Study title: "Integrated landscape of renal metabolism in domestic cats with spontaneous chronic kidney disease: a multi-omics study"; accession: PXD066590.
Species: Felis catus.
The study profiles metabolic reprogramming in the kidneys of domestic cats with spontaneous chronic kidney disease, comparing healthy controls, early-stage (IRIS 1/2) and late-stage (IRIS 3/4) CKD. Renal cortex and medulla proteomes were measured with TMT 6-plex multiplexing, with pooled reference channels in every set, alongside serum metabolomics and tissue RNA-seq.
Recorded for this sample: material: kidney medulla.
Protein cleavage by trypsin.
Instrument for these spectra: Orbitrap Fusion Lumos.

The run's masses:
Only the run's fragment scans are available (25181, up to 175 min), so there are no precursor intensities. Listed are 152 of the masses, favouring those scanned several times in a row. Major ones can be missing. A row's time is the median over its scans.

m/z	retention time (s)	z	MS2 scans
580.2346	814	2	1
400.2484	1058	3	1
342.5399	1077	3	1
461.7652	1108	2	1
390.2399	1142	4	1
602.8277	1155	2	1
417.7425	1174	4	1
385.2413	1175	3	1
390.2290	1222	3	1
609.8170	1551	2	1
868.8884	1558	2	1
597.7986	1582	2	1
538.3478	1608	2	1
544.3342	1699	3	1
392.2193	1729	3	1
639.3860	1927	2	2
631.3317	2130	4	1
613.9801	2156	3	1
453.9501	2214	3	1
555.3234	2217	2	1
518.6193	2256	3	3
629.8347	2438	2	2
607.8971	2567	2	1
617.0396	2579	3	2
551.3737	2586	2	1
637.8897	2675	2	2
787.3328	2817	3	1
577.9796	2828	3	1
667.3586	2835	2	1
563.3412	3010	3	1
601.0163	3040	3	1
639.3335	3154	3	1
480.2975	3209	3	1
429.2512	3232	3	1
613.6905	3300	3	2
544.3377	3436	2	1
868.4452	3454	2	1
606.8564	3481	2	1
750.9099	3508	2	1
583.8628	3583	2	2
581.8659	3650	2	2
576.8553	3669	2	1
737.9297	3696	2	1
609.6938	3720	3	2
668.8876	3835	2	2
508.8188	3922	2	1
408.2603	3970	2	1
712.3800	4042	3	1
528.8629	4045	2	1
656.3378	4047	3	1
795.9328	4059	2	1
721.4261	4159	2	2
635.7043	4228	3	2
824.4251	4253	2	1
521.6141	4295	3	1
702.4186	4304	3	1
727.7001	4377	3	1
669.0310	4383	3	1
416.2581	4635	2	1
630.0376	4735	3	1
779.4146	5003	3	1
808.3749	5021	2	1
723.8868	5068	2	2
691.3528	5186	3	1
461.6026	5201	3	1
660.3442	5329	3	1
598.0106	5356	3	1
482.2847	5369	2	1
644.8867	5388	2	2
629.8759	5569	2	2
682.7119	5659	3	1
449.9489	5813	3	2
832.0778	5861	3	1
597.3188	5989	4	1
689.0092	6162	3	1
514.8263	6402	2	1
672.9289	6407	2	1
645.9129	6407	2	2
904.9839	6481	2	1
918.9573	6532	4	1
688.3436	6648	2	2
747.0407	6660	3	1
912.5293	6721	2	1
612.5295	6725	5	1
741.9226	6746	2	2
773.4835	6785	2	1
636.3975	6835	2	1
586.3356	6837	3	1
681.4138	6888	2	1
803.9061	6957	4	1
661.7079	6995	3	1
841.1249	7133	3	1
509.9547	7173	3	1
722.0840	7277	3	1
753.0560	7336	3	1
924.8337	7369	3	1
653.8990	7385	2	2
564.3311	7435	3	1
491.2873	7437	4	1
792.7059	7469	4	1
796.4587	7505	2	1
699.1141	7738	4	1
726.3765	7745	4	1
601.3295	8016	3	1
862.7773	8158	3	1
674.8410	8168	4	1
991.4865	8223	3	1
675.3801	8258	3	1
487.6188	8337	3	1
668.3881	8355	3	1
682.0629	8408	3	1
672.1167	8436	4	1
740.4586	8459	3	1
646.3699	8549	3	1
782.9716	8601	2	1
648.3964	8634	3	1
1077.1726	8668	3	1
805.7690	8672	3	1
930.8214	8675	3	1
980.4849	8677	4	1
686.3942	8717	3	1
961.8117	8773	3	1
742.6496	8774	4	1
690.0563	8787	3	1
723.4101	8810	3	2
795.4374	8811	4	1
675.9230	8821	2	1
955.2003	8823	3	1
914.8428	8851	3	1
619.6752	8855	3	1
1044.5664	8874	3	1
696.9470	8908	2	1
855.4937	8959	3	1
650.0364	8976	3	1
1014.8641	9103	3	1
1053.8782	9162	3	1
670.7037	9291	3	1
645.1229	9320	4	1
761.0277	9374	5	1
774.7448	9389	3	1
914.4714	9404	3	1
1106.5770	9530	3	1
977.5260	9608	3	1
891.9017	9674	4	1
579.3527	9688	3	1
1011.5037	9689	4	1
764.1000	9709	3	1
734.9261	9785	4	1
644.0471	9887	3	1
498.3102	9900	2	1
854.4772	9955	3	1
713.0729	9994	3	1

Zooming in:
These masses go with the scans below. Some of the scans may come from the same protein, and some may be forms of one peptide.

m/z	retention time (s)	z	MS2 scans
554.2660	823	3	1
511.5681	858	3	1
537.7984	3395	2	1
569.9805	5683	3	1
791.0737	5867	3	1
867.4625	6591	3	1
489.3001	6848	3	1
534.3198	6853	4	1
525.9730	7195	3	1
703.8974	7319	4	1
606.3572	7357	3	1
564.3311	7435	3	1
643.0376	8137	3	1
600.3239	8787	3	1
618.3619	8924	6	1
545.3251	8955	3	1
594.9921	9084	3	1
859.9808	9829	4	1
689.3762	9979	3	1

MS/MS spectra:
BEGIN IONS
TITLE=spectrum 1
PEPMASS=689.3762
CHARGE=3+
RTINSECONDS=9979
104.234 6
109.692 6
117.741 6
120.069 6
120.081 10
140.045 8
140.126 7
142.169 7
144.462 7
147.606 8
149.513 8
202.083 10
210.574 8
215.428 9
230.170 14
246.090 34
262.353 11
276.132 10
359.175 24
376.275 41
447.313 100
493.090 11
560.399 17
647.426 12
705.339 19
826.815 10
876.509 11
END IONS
Possible identities:
#1 MNLFQAITSALDNSLAK(tmt): 99%
Protein: 3-methyl-2-oxobutanoate dehydrogenase (2-methylpropanoyl-transferring) (BCKDHB, A0ABI7XGS7)
Explained peaks: 120.081 = Imm-F, 202.083 = NS internal, 230.170 = intact tag, 246.090 = b2, 359.175 = b3, 376.275 = y1, 447.313 = y2, 560.399 = y3, 647.426 = y4, 705.339 = b6

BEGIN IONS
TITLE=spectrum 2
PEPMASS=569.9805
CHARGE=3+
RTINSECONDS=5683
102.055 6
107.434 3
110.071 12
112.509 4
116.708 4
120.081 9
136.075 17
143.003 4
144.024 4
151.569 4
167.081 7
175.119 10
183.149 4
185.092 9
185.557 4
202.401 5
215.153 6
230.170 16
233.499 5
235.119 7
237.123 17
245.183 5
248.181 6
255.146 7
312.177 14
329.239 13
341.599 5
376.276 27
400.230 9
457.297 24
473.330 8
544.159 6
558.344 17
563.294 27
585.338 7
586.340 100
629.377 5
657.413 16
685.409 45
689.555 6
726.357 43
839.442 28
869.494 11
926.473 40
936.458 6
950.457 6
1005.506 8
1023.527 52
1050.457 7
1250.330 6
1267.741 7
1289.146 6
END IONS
Possible identities:
#1 (tmt)-VQEVPSLYYQPR: 99%
Protein: Pregnancy zone protein-like (PZP, A0ABI7YCX2)
Explained peaks: 102.055 = Imm-E, 136.075 = Imm-Y, 167.081 = PS-H2O internal, 175.119 = y1, 185.092 = PS internal, 230.170 = intact tag, 255.146 = y2-NH3, 329.239 = b1, 400.230 = y3, 457.297 = b2, 558.344 = a3, 563.294 = y4, 586.340 = b3, 657.413 = a4, 685.409 = b4, 726.357 = y5, 839.442 = y6, 869.494 = b6, 926.473 = y7, 1005.506 = y8-H2O, 1023.527 = y8

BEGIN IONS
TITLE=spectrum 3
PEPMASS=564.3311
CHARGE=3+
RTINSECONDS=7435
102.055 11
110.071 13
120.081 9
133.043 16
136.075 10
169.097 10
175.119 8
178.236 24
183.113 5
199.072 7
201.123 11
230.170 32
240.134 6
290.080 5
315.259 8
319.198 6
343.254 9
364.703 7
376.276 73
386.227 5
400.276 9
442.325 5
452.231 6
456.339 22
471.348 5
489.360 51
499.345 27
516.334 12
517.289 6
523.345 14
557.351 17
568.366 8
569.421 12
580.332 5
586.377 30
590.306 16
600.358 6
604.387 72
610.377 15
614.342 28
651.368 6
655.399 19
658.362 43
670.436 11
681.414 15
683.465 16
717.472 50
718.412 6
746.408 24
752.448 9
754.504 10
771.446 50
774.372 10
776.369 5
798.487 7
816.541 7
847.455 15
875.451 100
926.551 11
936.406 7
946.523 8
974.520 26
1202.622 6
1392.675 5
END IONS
Possible identities:
#1 (tmt)-LGVSC(cam)EVIDLK(tmt): 99%
Protein: 3-methyl-2-oxobutanoate dehydrogenase (2-methylpropanoyl-transferring) (BCKDHB, A0ABI7XGS7)
Explained peaks: 102.055 = Imm-E, 133.043 = Imm-C(cam), 230.170 = intact tag, 290.080 = C(cam)E internal, 315.259 = a1, 343.254 = b1, 376.276 = y1, 400.276 = b2, 471.348 = a3, 489.360 = y2, 499.345 = b3, 568.366 = b4-H2O, 586.377 = b4, 604.387 = y3, 717.472 = y4, 718.412 = a5, 746.408 = b5, 816.541 = y5, 847.455 = a6, 875.451 = b6, 946.523 = a7, 974.520 = b7, 1202.622 = b9

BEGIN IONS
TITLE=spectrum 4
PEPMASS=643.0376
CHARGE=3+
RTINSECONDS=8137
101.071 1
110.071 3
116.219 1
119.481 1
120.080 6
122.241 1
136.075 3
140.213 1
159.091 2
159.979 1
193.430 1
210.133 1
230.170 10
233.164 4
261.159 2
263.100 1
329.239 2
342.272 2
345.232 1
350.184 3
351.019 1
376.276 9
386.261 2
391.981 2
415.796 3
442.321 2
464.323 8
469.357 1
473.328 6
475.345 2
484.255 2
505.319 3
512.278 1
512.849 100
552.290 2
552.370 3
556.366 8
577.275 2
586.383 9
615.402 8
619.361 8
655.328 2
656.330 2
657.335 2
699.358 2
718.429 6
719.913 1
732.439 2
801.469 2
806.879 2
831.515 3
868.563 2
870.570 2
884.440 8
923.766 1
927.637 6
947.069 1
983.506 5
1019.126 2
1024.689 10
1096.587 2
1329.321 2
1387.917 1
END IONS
Possible identities:
#1 HGLPFFGQVLLVNEK(tmt): 99%
Protein: Pregnancy zone protein-like (PZP, A0ABI7YCX2)
Explained peaks: 101.071 = Imm-Q, 110.071 = Imm-H, 120.080 = Imm-F, 230.170 = intact tag, 350.184 = b6++, 376.276 = y1, 505.319 = y2, 552.290 = b5, 577.275 = PFFGQ internal, 619.361 = y3, 699.358 = b6, 718.429 = y4, 801.469 = y12-H2O++, 831.515 = y5, 884.440 = b8, 983.506 = b9, 1096.587 = b10

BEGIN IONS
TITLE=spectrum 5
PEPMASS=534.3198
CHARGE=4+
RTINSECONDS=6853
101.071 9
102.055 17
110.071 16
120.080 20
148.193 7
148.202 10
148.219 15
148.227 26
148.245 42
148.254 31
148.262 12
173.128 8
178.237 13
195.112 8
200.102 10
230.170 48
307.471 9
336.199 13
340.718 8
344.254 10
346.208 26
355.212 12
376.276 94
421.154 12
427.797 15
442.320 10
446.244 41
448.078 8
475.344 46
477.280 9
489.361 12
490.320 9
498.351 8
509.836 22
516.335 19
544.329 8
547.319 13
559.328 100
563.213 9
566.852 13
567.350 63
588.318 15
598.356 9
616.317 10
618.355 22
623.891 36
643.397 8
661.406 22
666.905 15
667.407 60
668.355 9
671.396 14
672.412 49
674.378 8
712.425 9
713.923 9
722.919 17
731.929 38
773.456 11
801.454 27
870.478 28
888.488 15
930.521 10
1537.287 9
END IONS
Possible identities:
#1 (tmt)-SELLESLDK(tmt)DAVK(tmt): 99%
Protein: Pregnancy zone protein-like (PZP, A0ABI7YCX2)
Explained peaks: 102.055 = Imm-E, 230.170 = intact tag, 376.276 = y1, 446.244 = b2, 475.344 = y2, 509.836 = y5++, 544.329 = K(tmt)DA internal, 559.328 = b3, 567.350 = y6++, 588.318 = DK(tmt)D internal, 623.891 = y7++, 643.397 = y4-H2O, 661.406 = y4, 667.407 = y8++, 672.412 = b4, 722.919 = y9-H2O++, 731.929 = y9++, 773.456 = a5, 801.454 = b5, 870.478 = b6-H2O, 888.488 = b6

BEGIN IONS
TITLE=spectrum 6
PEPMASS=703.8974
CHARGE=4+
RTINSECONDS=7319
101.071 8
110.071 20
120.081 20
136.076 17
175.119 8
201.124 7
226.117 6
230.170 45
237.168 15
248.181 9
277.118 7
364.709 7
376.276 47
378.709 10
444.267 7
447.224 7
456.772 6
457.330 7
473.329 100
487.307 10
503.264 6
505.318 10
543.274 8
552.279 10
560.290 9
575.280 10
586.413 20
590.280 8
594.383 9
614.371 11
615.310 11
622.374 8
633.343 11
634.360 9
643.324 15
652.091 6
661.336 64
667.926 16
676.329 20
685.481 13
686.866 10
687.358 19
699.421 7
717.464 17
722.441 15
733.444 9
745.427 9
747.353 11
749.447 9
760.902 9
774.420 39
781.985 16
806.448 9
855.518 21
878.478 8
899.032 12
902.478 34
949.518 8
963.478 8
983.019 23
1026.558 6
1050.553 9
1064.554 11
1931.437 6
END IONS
Possible identities:
#1 (tmt)-ESGGTLQNSFEVK(tmt)EYVLPK(tmt): 99%
Protein: Pregnancy zone protein-like (PZP, A0ABI7YCX2)
Explained peaks: 101.071 = Imm-Q, 120.081 = Imm-F, 136.076 = Imm-Y, 230.170 = intact tag, 237.168 = y2++, 277.118 = FE internal, 376.276 = y1, 457.330 = VK(tmt) internal, 473.329 = y2, 487.307 = K(tmt)E internal, 503.264 = b3, 560.290 = b4, 586.413 = y3, 633.343 = a5, 643.324 = b5-H2O, 661.336 = b5, 667.926 = y7++, 685.481 = y4, 717.464 = y8++, 733.444 = FEVK(tmt) internal, 774.420 = b6, 781.985 = y9++, 855.518 = y10++, 899.032 = y11++, 902.478 = b7, 983.019 = b14++, 1064.554 = b15++

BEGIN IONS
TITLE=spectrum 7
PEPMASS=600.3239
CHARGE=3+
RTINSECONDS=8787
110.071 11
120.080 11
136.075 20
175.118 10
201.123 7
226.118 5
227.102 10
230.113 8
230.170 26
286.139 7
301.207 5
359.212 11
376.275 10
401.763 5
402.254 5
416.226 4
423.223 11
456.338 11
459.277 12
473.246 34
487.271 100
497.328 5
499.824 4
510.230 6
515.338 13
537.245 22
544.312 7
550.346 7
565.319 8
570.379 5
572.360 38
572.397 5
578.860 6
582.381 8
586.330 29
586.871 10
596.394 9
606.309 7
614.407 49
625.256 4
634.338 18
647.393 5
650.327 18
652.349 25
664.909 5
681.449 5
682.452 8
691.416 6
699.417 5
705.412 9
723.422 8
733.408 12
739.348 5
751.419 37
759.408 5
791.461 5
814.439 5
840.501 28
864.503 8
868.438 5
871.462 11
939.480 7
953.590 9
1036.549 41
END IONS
Possible identities:
#1 (tmt)-ATYSVLGDILGSAM(ox)R: 99%
Protein: Pregnancy zone protein-like (PZP, A0ABI7YCX2)
Explained peaks: 136.075 = Imm-Y, 175.118 = y1, 230.170 = intact tag, 286.139 = LGD internal, 301.207 = b1, 402.254 = b2, 416.226 = y4-CH4SO, 473.246 = y5-CH4SO, 537.245 = y5, 565.319 = b3, 586.330 = y6-CH4SO, 634.338 = b4-H2O, 650.327 = y6, 652.349 = b4, 699.417 = y7-CH4SO, 723.422 = a5, 733.408 = b5-H2O, 751.419 = b5, 814.439 = y8-CH4SO, 864.503 = b6, 871.462 = y9-CH4SO, 1036.549 = b8

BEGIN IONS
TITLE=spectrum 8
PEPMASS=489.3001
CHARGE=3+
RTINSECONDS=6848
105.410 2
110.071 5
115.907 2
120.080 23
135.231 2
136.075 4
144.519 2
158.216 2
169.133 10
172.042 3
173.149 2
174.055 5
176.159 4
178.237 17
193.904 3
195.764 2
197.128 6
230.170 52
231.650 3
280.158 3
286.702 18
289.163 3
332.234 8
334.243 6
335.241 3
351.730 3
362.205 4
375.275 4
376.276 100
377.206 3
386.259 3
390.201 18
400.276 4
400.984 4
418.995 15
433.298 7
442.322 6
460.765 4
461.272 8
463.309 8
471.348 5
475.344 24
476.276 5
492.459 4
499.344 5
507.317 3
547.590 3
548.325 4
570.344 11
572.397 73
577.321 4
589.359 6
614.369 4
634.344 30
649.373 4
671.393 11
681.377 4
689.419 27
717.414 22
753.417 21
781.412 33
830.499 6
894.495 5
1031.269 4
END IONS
Possible identities:
#1 (tmt)-M(ox)ISGFIPVK(tmt): 99%
Protein: Pregnancy zone protein-like (PZP, A0ABI7YCX2)
Explained peaks: 120.080 = Imm-F, 169.133 = PV-CO internal, 197.128 = PV internal, 230.170 = intact tag, 286.702 = y3++, 376.276 = y1, 377.206 = b1, 475.344 = y2, 570.344 = b4-CH4SO, 572.397 = y3, 577.321 = b3, 634.344 = b4, 717.414 = b5-CH4SO, 753.417 = a5, 781.412 = b5, 830.499 = b6-CH4SO, 894.495 = b6

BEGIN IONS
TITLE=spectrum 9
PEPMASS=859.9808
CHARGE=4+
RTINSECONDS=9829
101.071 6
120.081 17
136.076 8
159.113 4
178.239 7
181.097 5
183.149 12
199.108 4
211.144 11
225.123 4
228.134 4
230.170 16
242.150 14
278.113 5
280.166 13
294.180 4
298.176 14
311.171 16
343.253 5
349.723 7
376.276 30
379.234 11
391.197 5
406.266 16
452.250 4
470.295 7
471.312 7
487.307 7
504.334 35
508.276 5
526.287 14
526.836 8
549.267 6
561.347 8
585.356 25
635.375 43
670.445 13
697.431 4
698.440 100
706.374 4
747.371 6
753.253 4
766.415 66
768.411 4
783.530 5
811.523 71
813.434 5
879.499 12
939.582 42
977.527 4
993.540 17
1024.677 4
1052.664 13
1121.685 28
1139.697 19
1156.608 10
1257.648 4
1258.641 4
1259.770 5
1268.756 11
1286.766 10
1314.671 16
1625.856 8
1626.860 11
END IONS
Possible identities:
#1 (tmt)-LQGGLIQLSFPLSVEPTLGTYNIMMQK(tmt): 99%
Protein: Pregnancy zone protein-like (PZP, A0ABI7YCX2)
Explained peaks: 101.071 = Imm-Q, 120.081 = Imm-F, 136.076 = Imm-Y, 181.097 = PT-H2O internal, 183.149 = PL-CO internal, 199.108 = PT internal, 211.144 = PL internal, 228.134 = NI internal, 230.170 = intact tag, 242.150 = IQ internal, 278.113 = YN internal, 280.166 = PLS-H2O internal, 298.176 = PLS internal, 343.253 = b1, 376.276 = y1, 391.197 = YNI internal, 471.312 = b2, 487.307 = y2-NH3, 504.334 = y2, 526.287 = PLSVE internal, 585.356 = b4, 635.375 = y3, 670.445 = a5, 698.440 = b5, 766.415 = y4, 783.530 = a6, 811.523 = b6, 813.434 = y12++, 879.499 = y5, 939.582 = b7, 993.540 = y6, 1024.677 = a8, 1052.664 = b8, 1121.685 = b9-H2O, 1139.697 = b9, 1156.608 = y7, 1257.648 = y8, 1258.641 = y8 isotope, 1268.756 = b10-H2O, 1286.766 = b10, 1314.671 = y9, 1625.856 = y12, 1626.860 = y12 isotope

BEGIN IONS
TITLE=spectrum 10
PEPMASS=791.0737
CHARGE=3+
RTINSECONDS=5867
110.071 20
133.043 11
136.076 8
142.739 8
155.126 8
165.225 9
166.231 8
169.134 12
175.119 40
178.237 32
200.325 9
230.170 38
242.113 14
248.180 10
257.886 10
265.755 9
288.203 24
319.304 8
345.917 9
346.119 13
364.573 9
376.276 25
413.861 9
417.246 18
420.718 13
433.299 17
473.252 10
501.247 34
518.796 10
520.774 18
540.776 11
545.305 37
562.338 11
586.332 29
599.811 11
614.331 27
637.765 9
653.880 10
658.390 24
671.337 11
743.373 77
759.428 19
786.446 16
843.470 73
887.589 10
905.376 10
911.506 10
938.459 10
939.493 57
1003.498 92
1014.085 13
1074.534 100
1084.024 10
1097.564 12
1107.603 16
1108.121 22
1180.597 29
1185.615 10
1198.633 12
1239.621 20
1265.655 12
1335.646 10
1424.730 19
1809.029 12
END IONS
Possible identities:
#1 SYLHLEPVTGTVAC(cam)GQIQEIR: 99%
Protein: Pregnancy zone protein-like (PZP, A0ABI7YCX2)
Explained peaks: 110.071 = Imm-H, 133.043 = Imm-C(cam), 136.076 = Imm-Y, 175.119 = y1, 288.203 = y2, 346.119 = C(cam)GQ internal, 417.246 = y3, 420.718 = b7++, 473.252 = a4, 501.247 = b4, 520.774 = b9++, 545.305 = y4, 586.332 = a5, 599.811 = b11++, 614.331 = b5, 658.390 = y5, 743.373 = b6, 786.446 = y6, 843.470 = y7, 939.493 = b8, 1003.498 = y8, 1074.534 = y9, 1097.564 = b10, 1180.597 = b11-H2O

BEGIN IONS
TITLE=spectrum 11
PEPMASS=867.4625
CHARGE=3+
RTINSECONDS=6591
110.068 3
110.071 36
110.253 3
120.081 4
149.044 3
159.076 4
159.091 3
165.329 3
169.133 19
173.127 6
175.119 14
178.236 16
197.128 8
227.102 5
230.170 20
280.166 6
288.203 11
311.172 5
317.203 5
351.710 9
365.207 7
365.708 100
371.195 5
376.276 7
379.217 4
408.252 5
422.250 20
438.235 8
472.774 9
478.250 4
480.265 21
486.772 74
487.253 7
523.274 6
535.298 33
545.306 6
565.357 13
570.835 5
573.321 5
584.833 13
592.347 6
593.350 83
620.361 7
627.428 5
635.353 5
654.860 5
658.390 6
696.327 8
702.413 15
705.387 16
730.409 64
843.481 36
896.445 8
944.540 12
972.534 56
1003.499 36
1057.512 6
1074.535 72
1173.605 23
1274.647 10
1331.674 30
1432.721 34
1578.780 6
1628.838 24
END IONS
Against scan 10, the neutral mass is about 229.17 Da heavier. Shared peaks include that scan's y1, y2, y4, y5, y8 and y9. Moved by the same mass, divided by the ion's charge: scan 10's b4 to 730.409, b6 to 972.534, b7++ to 535.298, b9++ to 635.353.
Possible identities:
#1 (tmt)-SYLHLEPVTGTVAC(cam)GQIQEIR: 99%
Protein: Pregnancy zone protein-like (PZP, A0ABI7YCX2)
Explained peaks: 110.071 = Imm-H, 159.076 = TG internal, 169.133 = PV-CO internal, 175.119 = y1, 197.128 = PV internal, 227.102 = EP internal, 230.170 = intact tag, 288.203 = y2, 317.203 = b1, 365.708 = b4++, 371.195 = IQE internal, 422.250 = b5++, 480.265 = b2, 486.772 = b6++, 535.298 = b7++, 545.306 = y4, 565.357 = a3, 584.833 = b8++, 593.350 = b3, 635.353 = b9++, 654.860 = b10-H2O++, 658.390 = y5, 702.413 = a4, 705.387 = b11-H2O++, 730.409 = b4, 944.540 = a6, 972.534 = b6, 1003.499 = y8, 1057.512 = y9-NH3, 1074.535 = y9, 1173.605 = y10, 1274.647 = y11, 1331.674 = y12, 1432.721 = y13, 1628.838 = y15

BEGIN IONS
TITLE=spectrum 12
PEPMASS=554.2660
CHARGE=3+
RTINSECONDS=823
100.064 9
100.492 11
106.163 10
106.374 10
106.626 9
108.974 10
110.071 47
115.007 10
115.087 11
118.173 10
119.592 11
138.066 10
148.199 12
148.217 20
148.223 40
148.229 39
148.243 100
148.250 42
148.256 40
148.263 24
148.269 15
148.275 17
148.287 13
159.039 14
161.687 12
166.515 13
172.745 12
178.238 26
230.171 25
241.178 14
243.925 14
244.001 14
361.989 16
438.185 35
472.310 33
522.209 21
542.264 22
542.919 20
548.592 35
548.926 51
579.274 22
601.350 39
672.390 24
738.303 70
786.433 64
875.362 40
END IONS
Possible identities:
#1 K(tmt)NEANHC(cam)VC(cam)GSR: 85%
Protein: Pregnancy zone protein-like (PZP, A0ABI7YCX2)
Explained peaks: 110.071 = Imm-H, 230.171 = intact tag, 438.185 = y7++, 472.310 = b2, 522.209 = y9-NH3++, 542.264 = b7++, 548.592 = precursor-NH3+++, 548.926 = precursor-NH3+++ isotope, 601.350 = b3, 672.390 = b4, 738.303 = y6, 786.433 = b5, 875.362 = y7

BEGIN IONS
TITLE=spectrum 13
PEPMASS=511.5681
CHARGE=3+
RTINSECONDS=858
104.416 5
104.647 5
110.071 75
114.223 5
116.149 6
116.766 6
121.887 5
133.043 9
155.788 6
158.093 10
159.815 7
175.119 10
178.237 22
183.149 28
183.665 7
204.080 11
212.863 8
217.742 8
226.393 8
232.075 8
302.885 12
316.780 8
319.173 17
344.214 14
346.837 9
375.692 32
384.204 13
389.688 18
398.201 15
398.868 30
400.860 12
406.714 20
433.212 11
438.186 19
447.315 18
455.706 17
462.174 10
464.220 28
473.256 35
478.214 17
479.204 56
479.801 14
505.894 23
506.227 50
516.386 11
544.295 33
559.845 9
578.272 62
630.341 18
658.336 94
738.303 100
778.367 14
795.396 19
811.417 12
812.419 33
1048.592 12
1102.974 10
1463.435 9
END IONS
Relative to scan 12, the neutral mass is about 128.09 Da lighter. Recurring here: that scan's y6 and y7++. Shifted by that mass, divided by the ion's charge: that scan's b2 to 344.214 (b1 here), b3 to 473.256 (b2 here), b4 to 544.295 (b3 here), b5 to 658.336 (b4 here), b7++ to 478.214 (b6++ here).
Possible identities:
#1 (tmt)-NEANHC(cam)VC(cam)GSR: 99%
Protein: Pregnancy zone protein-like (PZP, A0ABI7YCX2)
Explained peaks: 110.071 = Imm-H, 133.043 = Imm-C(cam), 158.093 = y1-NH3, 175.119 = y1, 319.173 = y3, 344.214 = b1, 389.688 = b5-NH3++, 398.201 = b5++, 438.186 = y7++, 462.174 = y4-NH3, 473.256 = b2, 478.214 = b6++, 479.204 = y4, 505.894 = precursor-NH3+++, 544.295 = b3, 578.272 = y5, 630.341 = a4, 658.336 = b4, 738.303 = y6, 778.367 = b5-NH3, 795.396 = b5

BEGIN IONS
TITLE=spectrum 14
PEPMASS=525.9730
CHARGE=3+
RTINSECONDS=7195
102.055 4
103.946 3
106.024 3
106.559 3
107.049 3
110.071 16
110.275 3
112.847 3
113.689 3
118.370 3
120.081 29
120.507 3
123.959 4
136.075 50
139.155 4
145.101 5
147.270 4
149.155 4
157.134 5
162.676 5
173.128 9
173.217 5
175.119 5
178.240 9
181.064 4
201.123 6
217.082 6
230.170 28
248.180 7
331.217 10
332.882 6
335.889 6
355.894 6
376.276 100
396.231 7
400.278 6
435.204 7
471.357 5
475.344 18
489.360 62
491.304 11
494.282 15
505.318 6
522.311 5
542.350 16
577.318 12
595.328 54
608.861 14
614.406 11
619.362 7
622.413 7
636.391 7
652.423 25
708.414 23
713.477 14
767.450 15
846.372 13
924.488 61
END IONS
Possible identities:
#1 (tmt)-TYTLTDYLK(tmt): 99%
Protein: Dipeptidyl peptidase 4 (DPP4, Q9N2I7)
Explained peaks: 136.075 = Imm-Y, 217.082 = TD internal, 230.170 = intact tag, 331.217 = b1, 376.276 = y1, 489.360 = y2, 494.282 = b2, 577.318 = b3-H2O, 595.328 = b3, 652.423 = y3, 708.414 = b4, 767.450 = y4, 924.488 = b6

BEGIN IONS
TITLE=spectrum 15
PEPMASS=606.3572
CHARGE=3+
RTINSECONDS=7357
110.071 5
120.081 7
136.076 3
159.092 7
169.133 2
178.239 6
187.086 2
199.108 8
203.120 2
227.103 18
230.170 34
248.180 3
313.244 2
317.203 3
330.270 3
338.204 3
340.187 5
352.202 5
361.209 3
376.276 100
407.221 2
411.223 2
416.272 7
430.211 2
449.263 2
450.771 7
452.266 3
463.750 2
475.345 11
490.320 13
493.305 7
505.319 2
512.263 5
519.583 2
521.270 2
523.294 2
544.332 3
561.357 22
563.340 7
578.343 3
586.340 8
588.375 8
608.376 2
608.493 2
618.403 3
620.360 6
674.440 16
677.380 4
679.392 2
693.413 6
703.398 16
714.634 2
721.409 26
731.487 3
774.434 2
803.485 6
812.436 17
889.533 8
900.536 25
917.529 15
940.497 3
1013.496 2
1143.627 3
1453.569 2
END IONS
Possible identities:
#1 (tmt)-SVFGTPVPELANK(tmt): 99%
Protein: RAN binding protein 2 (RANBP2, A0ABI7W1R7)
Explained peaks: 120.081 = Imm-F, 199.108 = TP internal, 227.103 = PE internal, 230.170 = intact tag, 317.203 = b1, 340.187 = PEL internal, 376.276 = y1, 411.223 = PELA internal, 416.272 = b2, 450.771 = y6++, 490.320 = y2, 544.332 = y3-NH3, 561.357 = y3, 563.340 = b3, 620.360 = b4, 674.440 = y4, 693.413 = a5, 703.398 = b5-H2O, 721.409 = b5, 803.485 = y5, 889.533 = a7, 900.536 = y6, 917.529 = b7, 1143.627 = b9

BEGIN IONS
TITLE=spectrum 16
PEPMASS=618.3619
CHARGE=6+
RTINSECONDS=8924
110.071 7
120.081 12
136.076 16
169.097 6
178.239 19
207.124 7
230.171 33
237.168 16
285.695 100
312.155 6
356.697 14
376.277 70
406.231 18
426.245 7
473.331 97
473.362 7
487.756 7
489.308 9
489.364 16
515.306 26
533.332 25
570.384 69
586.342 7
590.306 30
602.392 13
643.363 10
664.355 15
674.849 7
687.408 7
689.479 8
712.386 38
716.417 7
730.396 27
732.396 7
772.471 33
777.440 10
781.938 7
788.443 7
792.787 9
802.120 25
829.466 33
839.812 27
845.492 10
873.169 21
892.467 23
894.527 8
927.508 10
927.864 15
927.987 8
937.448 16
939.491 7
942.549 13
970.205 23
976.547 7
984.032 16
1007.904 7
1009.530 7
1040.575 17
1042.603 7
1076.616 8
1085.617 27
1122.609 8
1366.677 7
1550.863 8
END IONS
Possible identities:
#1 (tmt)-AVDQSVLLMK(tmt)PEAELSPHLVYELLPPK(tmt) picked at isotope +1: 99%
Protein: Pregnancy zone protein-like (PZP, A0ABI7YCX2)
Explained peaks: 110.071 = Imm-H, 136.076 = Imm-Y, 230.171 = intact tag, 237.168 = y2++, 285.695 = y3++, 376.277 = y1, 473.331 = y2, 489.308 = MK(tmt) internal, 515.306 = b3, 570.384 = y3, 602.392 = LMK(tmt) internal, 643.363 = b4, 712.386 = b5-H2O, 730.396 = b5, 772.471 = b10++, 802.120 = b18+++, 829.466 = b6, 839.812 = b19+++, 942.549 = b7, 970.205 = b22+++, 976.547 = b14-H2O++, 1007.904 = b23+++, 1076.616 = b16-H2O++, 1085.617 = b16++

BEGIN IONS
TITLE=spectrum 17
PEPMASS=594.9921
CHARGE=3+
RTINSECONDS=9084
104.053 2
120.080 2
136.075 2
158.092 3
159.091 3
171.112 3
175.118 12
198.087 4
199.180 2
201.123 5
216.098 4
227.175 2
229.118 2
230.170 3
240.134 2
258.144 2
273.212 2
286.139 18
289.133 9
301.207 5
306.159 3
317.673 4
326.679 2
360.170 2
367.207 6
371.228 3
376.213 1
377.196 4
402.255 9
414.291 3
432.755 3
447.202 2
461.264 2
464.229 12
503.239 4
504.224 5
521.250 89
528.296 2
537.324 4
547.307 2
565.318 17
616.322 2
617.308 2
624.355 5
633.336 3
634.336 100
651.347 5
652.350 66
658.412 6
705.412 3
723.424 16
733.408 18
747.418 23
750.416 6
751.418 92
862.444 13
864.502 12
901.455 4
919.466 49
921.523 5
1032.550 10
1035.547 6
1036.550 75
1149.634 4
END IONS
Compared with scan 7, the neutral mass is about 16.00 Da lighter. Shared peaks include scan 7's b1, b2, b3, b4, b5, b6, b8 and y1. Shifted by that mass: scan 7's y5 to 521.250, y6 to 634.336.
Possible identities:
#1 (tmt)-ATYSVLGDILGSAMR: 99%
Protein: Pregnancy zone protein-like (PZP, A0ABI7YCX2)
Explained peaks: 104.053 = Imm-M, 136.075 = Imm-Y, 158.092 = y1-NH3, 171.112 = LG internal, 175.118 = y1, 198.087 = GSA-H2O internal, 199.180 = IL-CO internal, 201.123 = DI-CO internal, 216.098 = GSA internal, 227.175 = IL internal, 229.118 = DI internal, 230.170 = intact tag, 240.134 = LGS-H2O internal, 258.144 = LGS internal, 273.212 = a1, 286.139 = LGD internal, 289.133 = y2-NH3, 301.207 = b1, 306.159 = y2, 317.673 = y6++, 360.170 = y3-NH3, 371.228 = ILGS internal, 377.196 = y3, 402.255 = b2, 447.202 = y4-NH3, 464.229 = y4, 503.239 = y5-H2O, 504.224 = y5-NH3, 521.250 = y5, 537.324 = a3, 547.307 = b3-H2O, 565.318 = b3, 616.322 = y6-H2O, 617.308 = y6-NH3, 624.355 = a4, 634.336 = y6, 652.350 = b4, 723.424 = a5, 733.408 = b5-H2O, 747.418 = y7, 751.418 = b5, 862.444 = y8, 864.502 = b6, 901.455 = y9-H2O, 919.466 = y9, 921.523 = b7, 1032.550 = y10, 1036.550 = b8, 1149.634 = b9

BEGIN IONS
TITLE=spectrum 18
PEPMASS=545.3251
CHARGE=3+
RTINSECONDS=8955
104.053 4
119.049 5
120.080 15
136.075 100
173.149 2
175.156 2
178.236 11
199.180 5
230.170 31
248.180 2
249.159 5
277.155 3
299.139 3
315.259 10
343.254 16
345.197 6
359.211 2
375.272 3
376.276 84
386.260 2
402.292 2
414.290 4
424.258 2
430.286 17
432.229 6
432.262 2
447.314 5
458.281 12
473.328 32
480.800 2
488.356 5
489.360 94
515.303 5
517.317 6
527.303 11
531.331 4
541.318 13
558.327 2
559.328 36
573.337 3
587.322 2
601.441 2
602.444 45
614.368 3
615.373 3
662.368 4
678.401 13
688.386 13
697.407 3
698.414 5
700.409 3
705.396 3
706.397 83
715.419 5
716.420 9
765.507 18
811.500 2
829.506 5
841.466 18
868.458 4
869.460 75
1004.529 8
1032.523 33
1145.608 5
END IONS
Possible identities:
#1 (tmt)-DLTFYYLIK(tmt): 99%
Protein: Pregnancy zone protein-like (PZP, A0ABI7YCX2)
Explained peaks: 120.080 = Imm-F, 136.075 = Imm-Y, 230.170 = intact tag, 249.159 = YL-CO internal, 277.155 = YL internal, 345.197 = b1, 376.276 = y1, 430.286 = a2, 458.281 = b2, 489.360 = y2, 531.331 = a3, 541.318 = b3-H2O, 559.328 = b3, 602.444 = y3, 678.401 = a4, 688.386 = b4-H2O, 706.397 = b4, 765.507 = y4, 841.466 = a5, 869.460 = b5, 1004.529 = a6, 1032.523 = b6, 1145.608 = b7

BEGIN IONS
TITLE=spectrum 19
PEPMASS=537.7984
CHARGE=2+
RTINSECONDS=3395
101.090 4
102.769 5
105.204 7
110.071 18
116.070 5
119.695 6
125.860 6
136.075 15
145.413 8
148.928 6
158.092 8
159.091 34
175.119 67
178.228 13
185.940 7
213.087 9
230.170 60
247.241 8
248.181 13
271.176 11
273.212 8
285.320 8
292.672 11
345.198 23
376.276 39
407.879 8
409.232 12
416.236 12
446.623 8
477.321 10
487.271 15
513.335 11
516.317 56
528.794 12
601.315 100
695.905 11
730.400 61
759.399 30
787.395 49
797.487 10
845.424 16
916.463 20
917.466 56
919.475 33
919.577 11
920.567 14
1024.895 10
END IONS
Possible identities:
#1 (tmt)-DAANWLR: 99%
Protein: Cadherin-1 (CDH1, A0ABI7W4I5)
Explained peaks: 158.092 = y1-NH3, 159.091 = Imm-W, 175.119 = y1, 230.170 = intact tag, 271.176 = y2-NH3, 345.198 = b1, 416.236 = b2, 487.271 = b3, 528.794 = precursor-H2O++, 601.315 = b4, 730.400 = y6, 759.399 = a5, 787.395 = b5

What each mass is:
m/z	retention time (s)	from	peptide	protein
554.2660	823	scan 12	K(tmt)NEANHC(cam)VC(cam)GSR	PZP
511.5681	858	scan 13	(tmt)-NEANHC(cam)VC(cam)GSR	PZP
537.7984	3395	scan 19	(tmt)-DAANWLR	CDH1
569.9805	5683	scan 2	(tmt)-VQEVPSLYYQPR	PZP
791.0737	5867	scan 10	SYLHLEPVTGTVAC(cam)GQIQEIR	PZP
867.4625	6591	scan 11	(tmt)-SYLHLEPVTGTVAC(cam)GQIQEIR	PZP
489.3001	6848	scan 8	(tmt)-M(ox)ISGFIPVK(tmt)	PZP
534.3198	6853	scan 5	(tmt)-SELLESLDK(tmt)DAVK(tmt)	PZP
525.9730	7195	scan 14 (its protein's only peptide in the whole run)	(tmt)-TYTLTDYLK(tmt)	DPP4 (rests on one peptide)
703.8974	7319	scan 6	(tmt)-ESGGTLQNSFEVK(tmt)EYVLPK(tmt)	PZP
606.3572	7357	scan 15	(tmt)-SVFGTPVPELANK(tmt)	RANBP2
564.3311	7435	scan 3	(tmt)-LGVSC(cam)EVIDLK(tmt)	BCKDHB
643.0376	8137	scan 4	HGLPFFGQVLLVNEK(tmt)	PZP
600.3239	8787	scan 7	(tmt)-ATYSVLGDILGSAM(ox)R	PZP
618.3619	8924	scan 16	(tmt)-AVDQSVLLMK(tmt)PEAELSPHLVYELLPPK(tmt) picked at isotope +1	PZP
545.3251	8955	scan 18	(tmt)-DLTFYYLIK(tmt)	PZP
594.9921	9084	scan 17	(tmt)-ATYSVLGDILGSAMR	PZP
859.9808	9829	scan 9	(tmt)-LQGGLIQLSFPLSVEPTLGTYNIMMQK(tmt)	PZP
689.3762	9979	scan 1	MNLFQAITSALDNSLAK(tmt)	BCKDHB

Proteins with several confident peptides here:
- Scans 1 and 3: 2 peptides of 3-methyl-2-oxobutanoate dehydrogenase (2-methylpropanoyl-transferring) (BCKDHB, A0ABI7XGS7). These scans cover residues 107-123 and 331-341 of its 428 residues.
- Scans 2, 4, 5, 6, 7, 8, 9, 10, 11, 12, 13, 16, 17 and 18: 12 peptides of Pregnancy zone protein-like (PZP, A0ABI7YCX2). These scans cover residues 180-225, 359-373, 455-475, 490-498, 597-623, 848-859, 953-967, 1172-1184, 1197-1208 and 1394-1402 of its 1485 residues.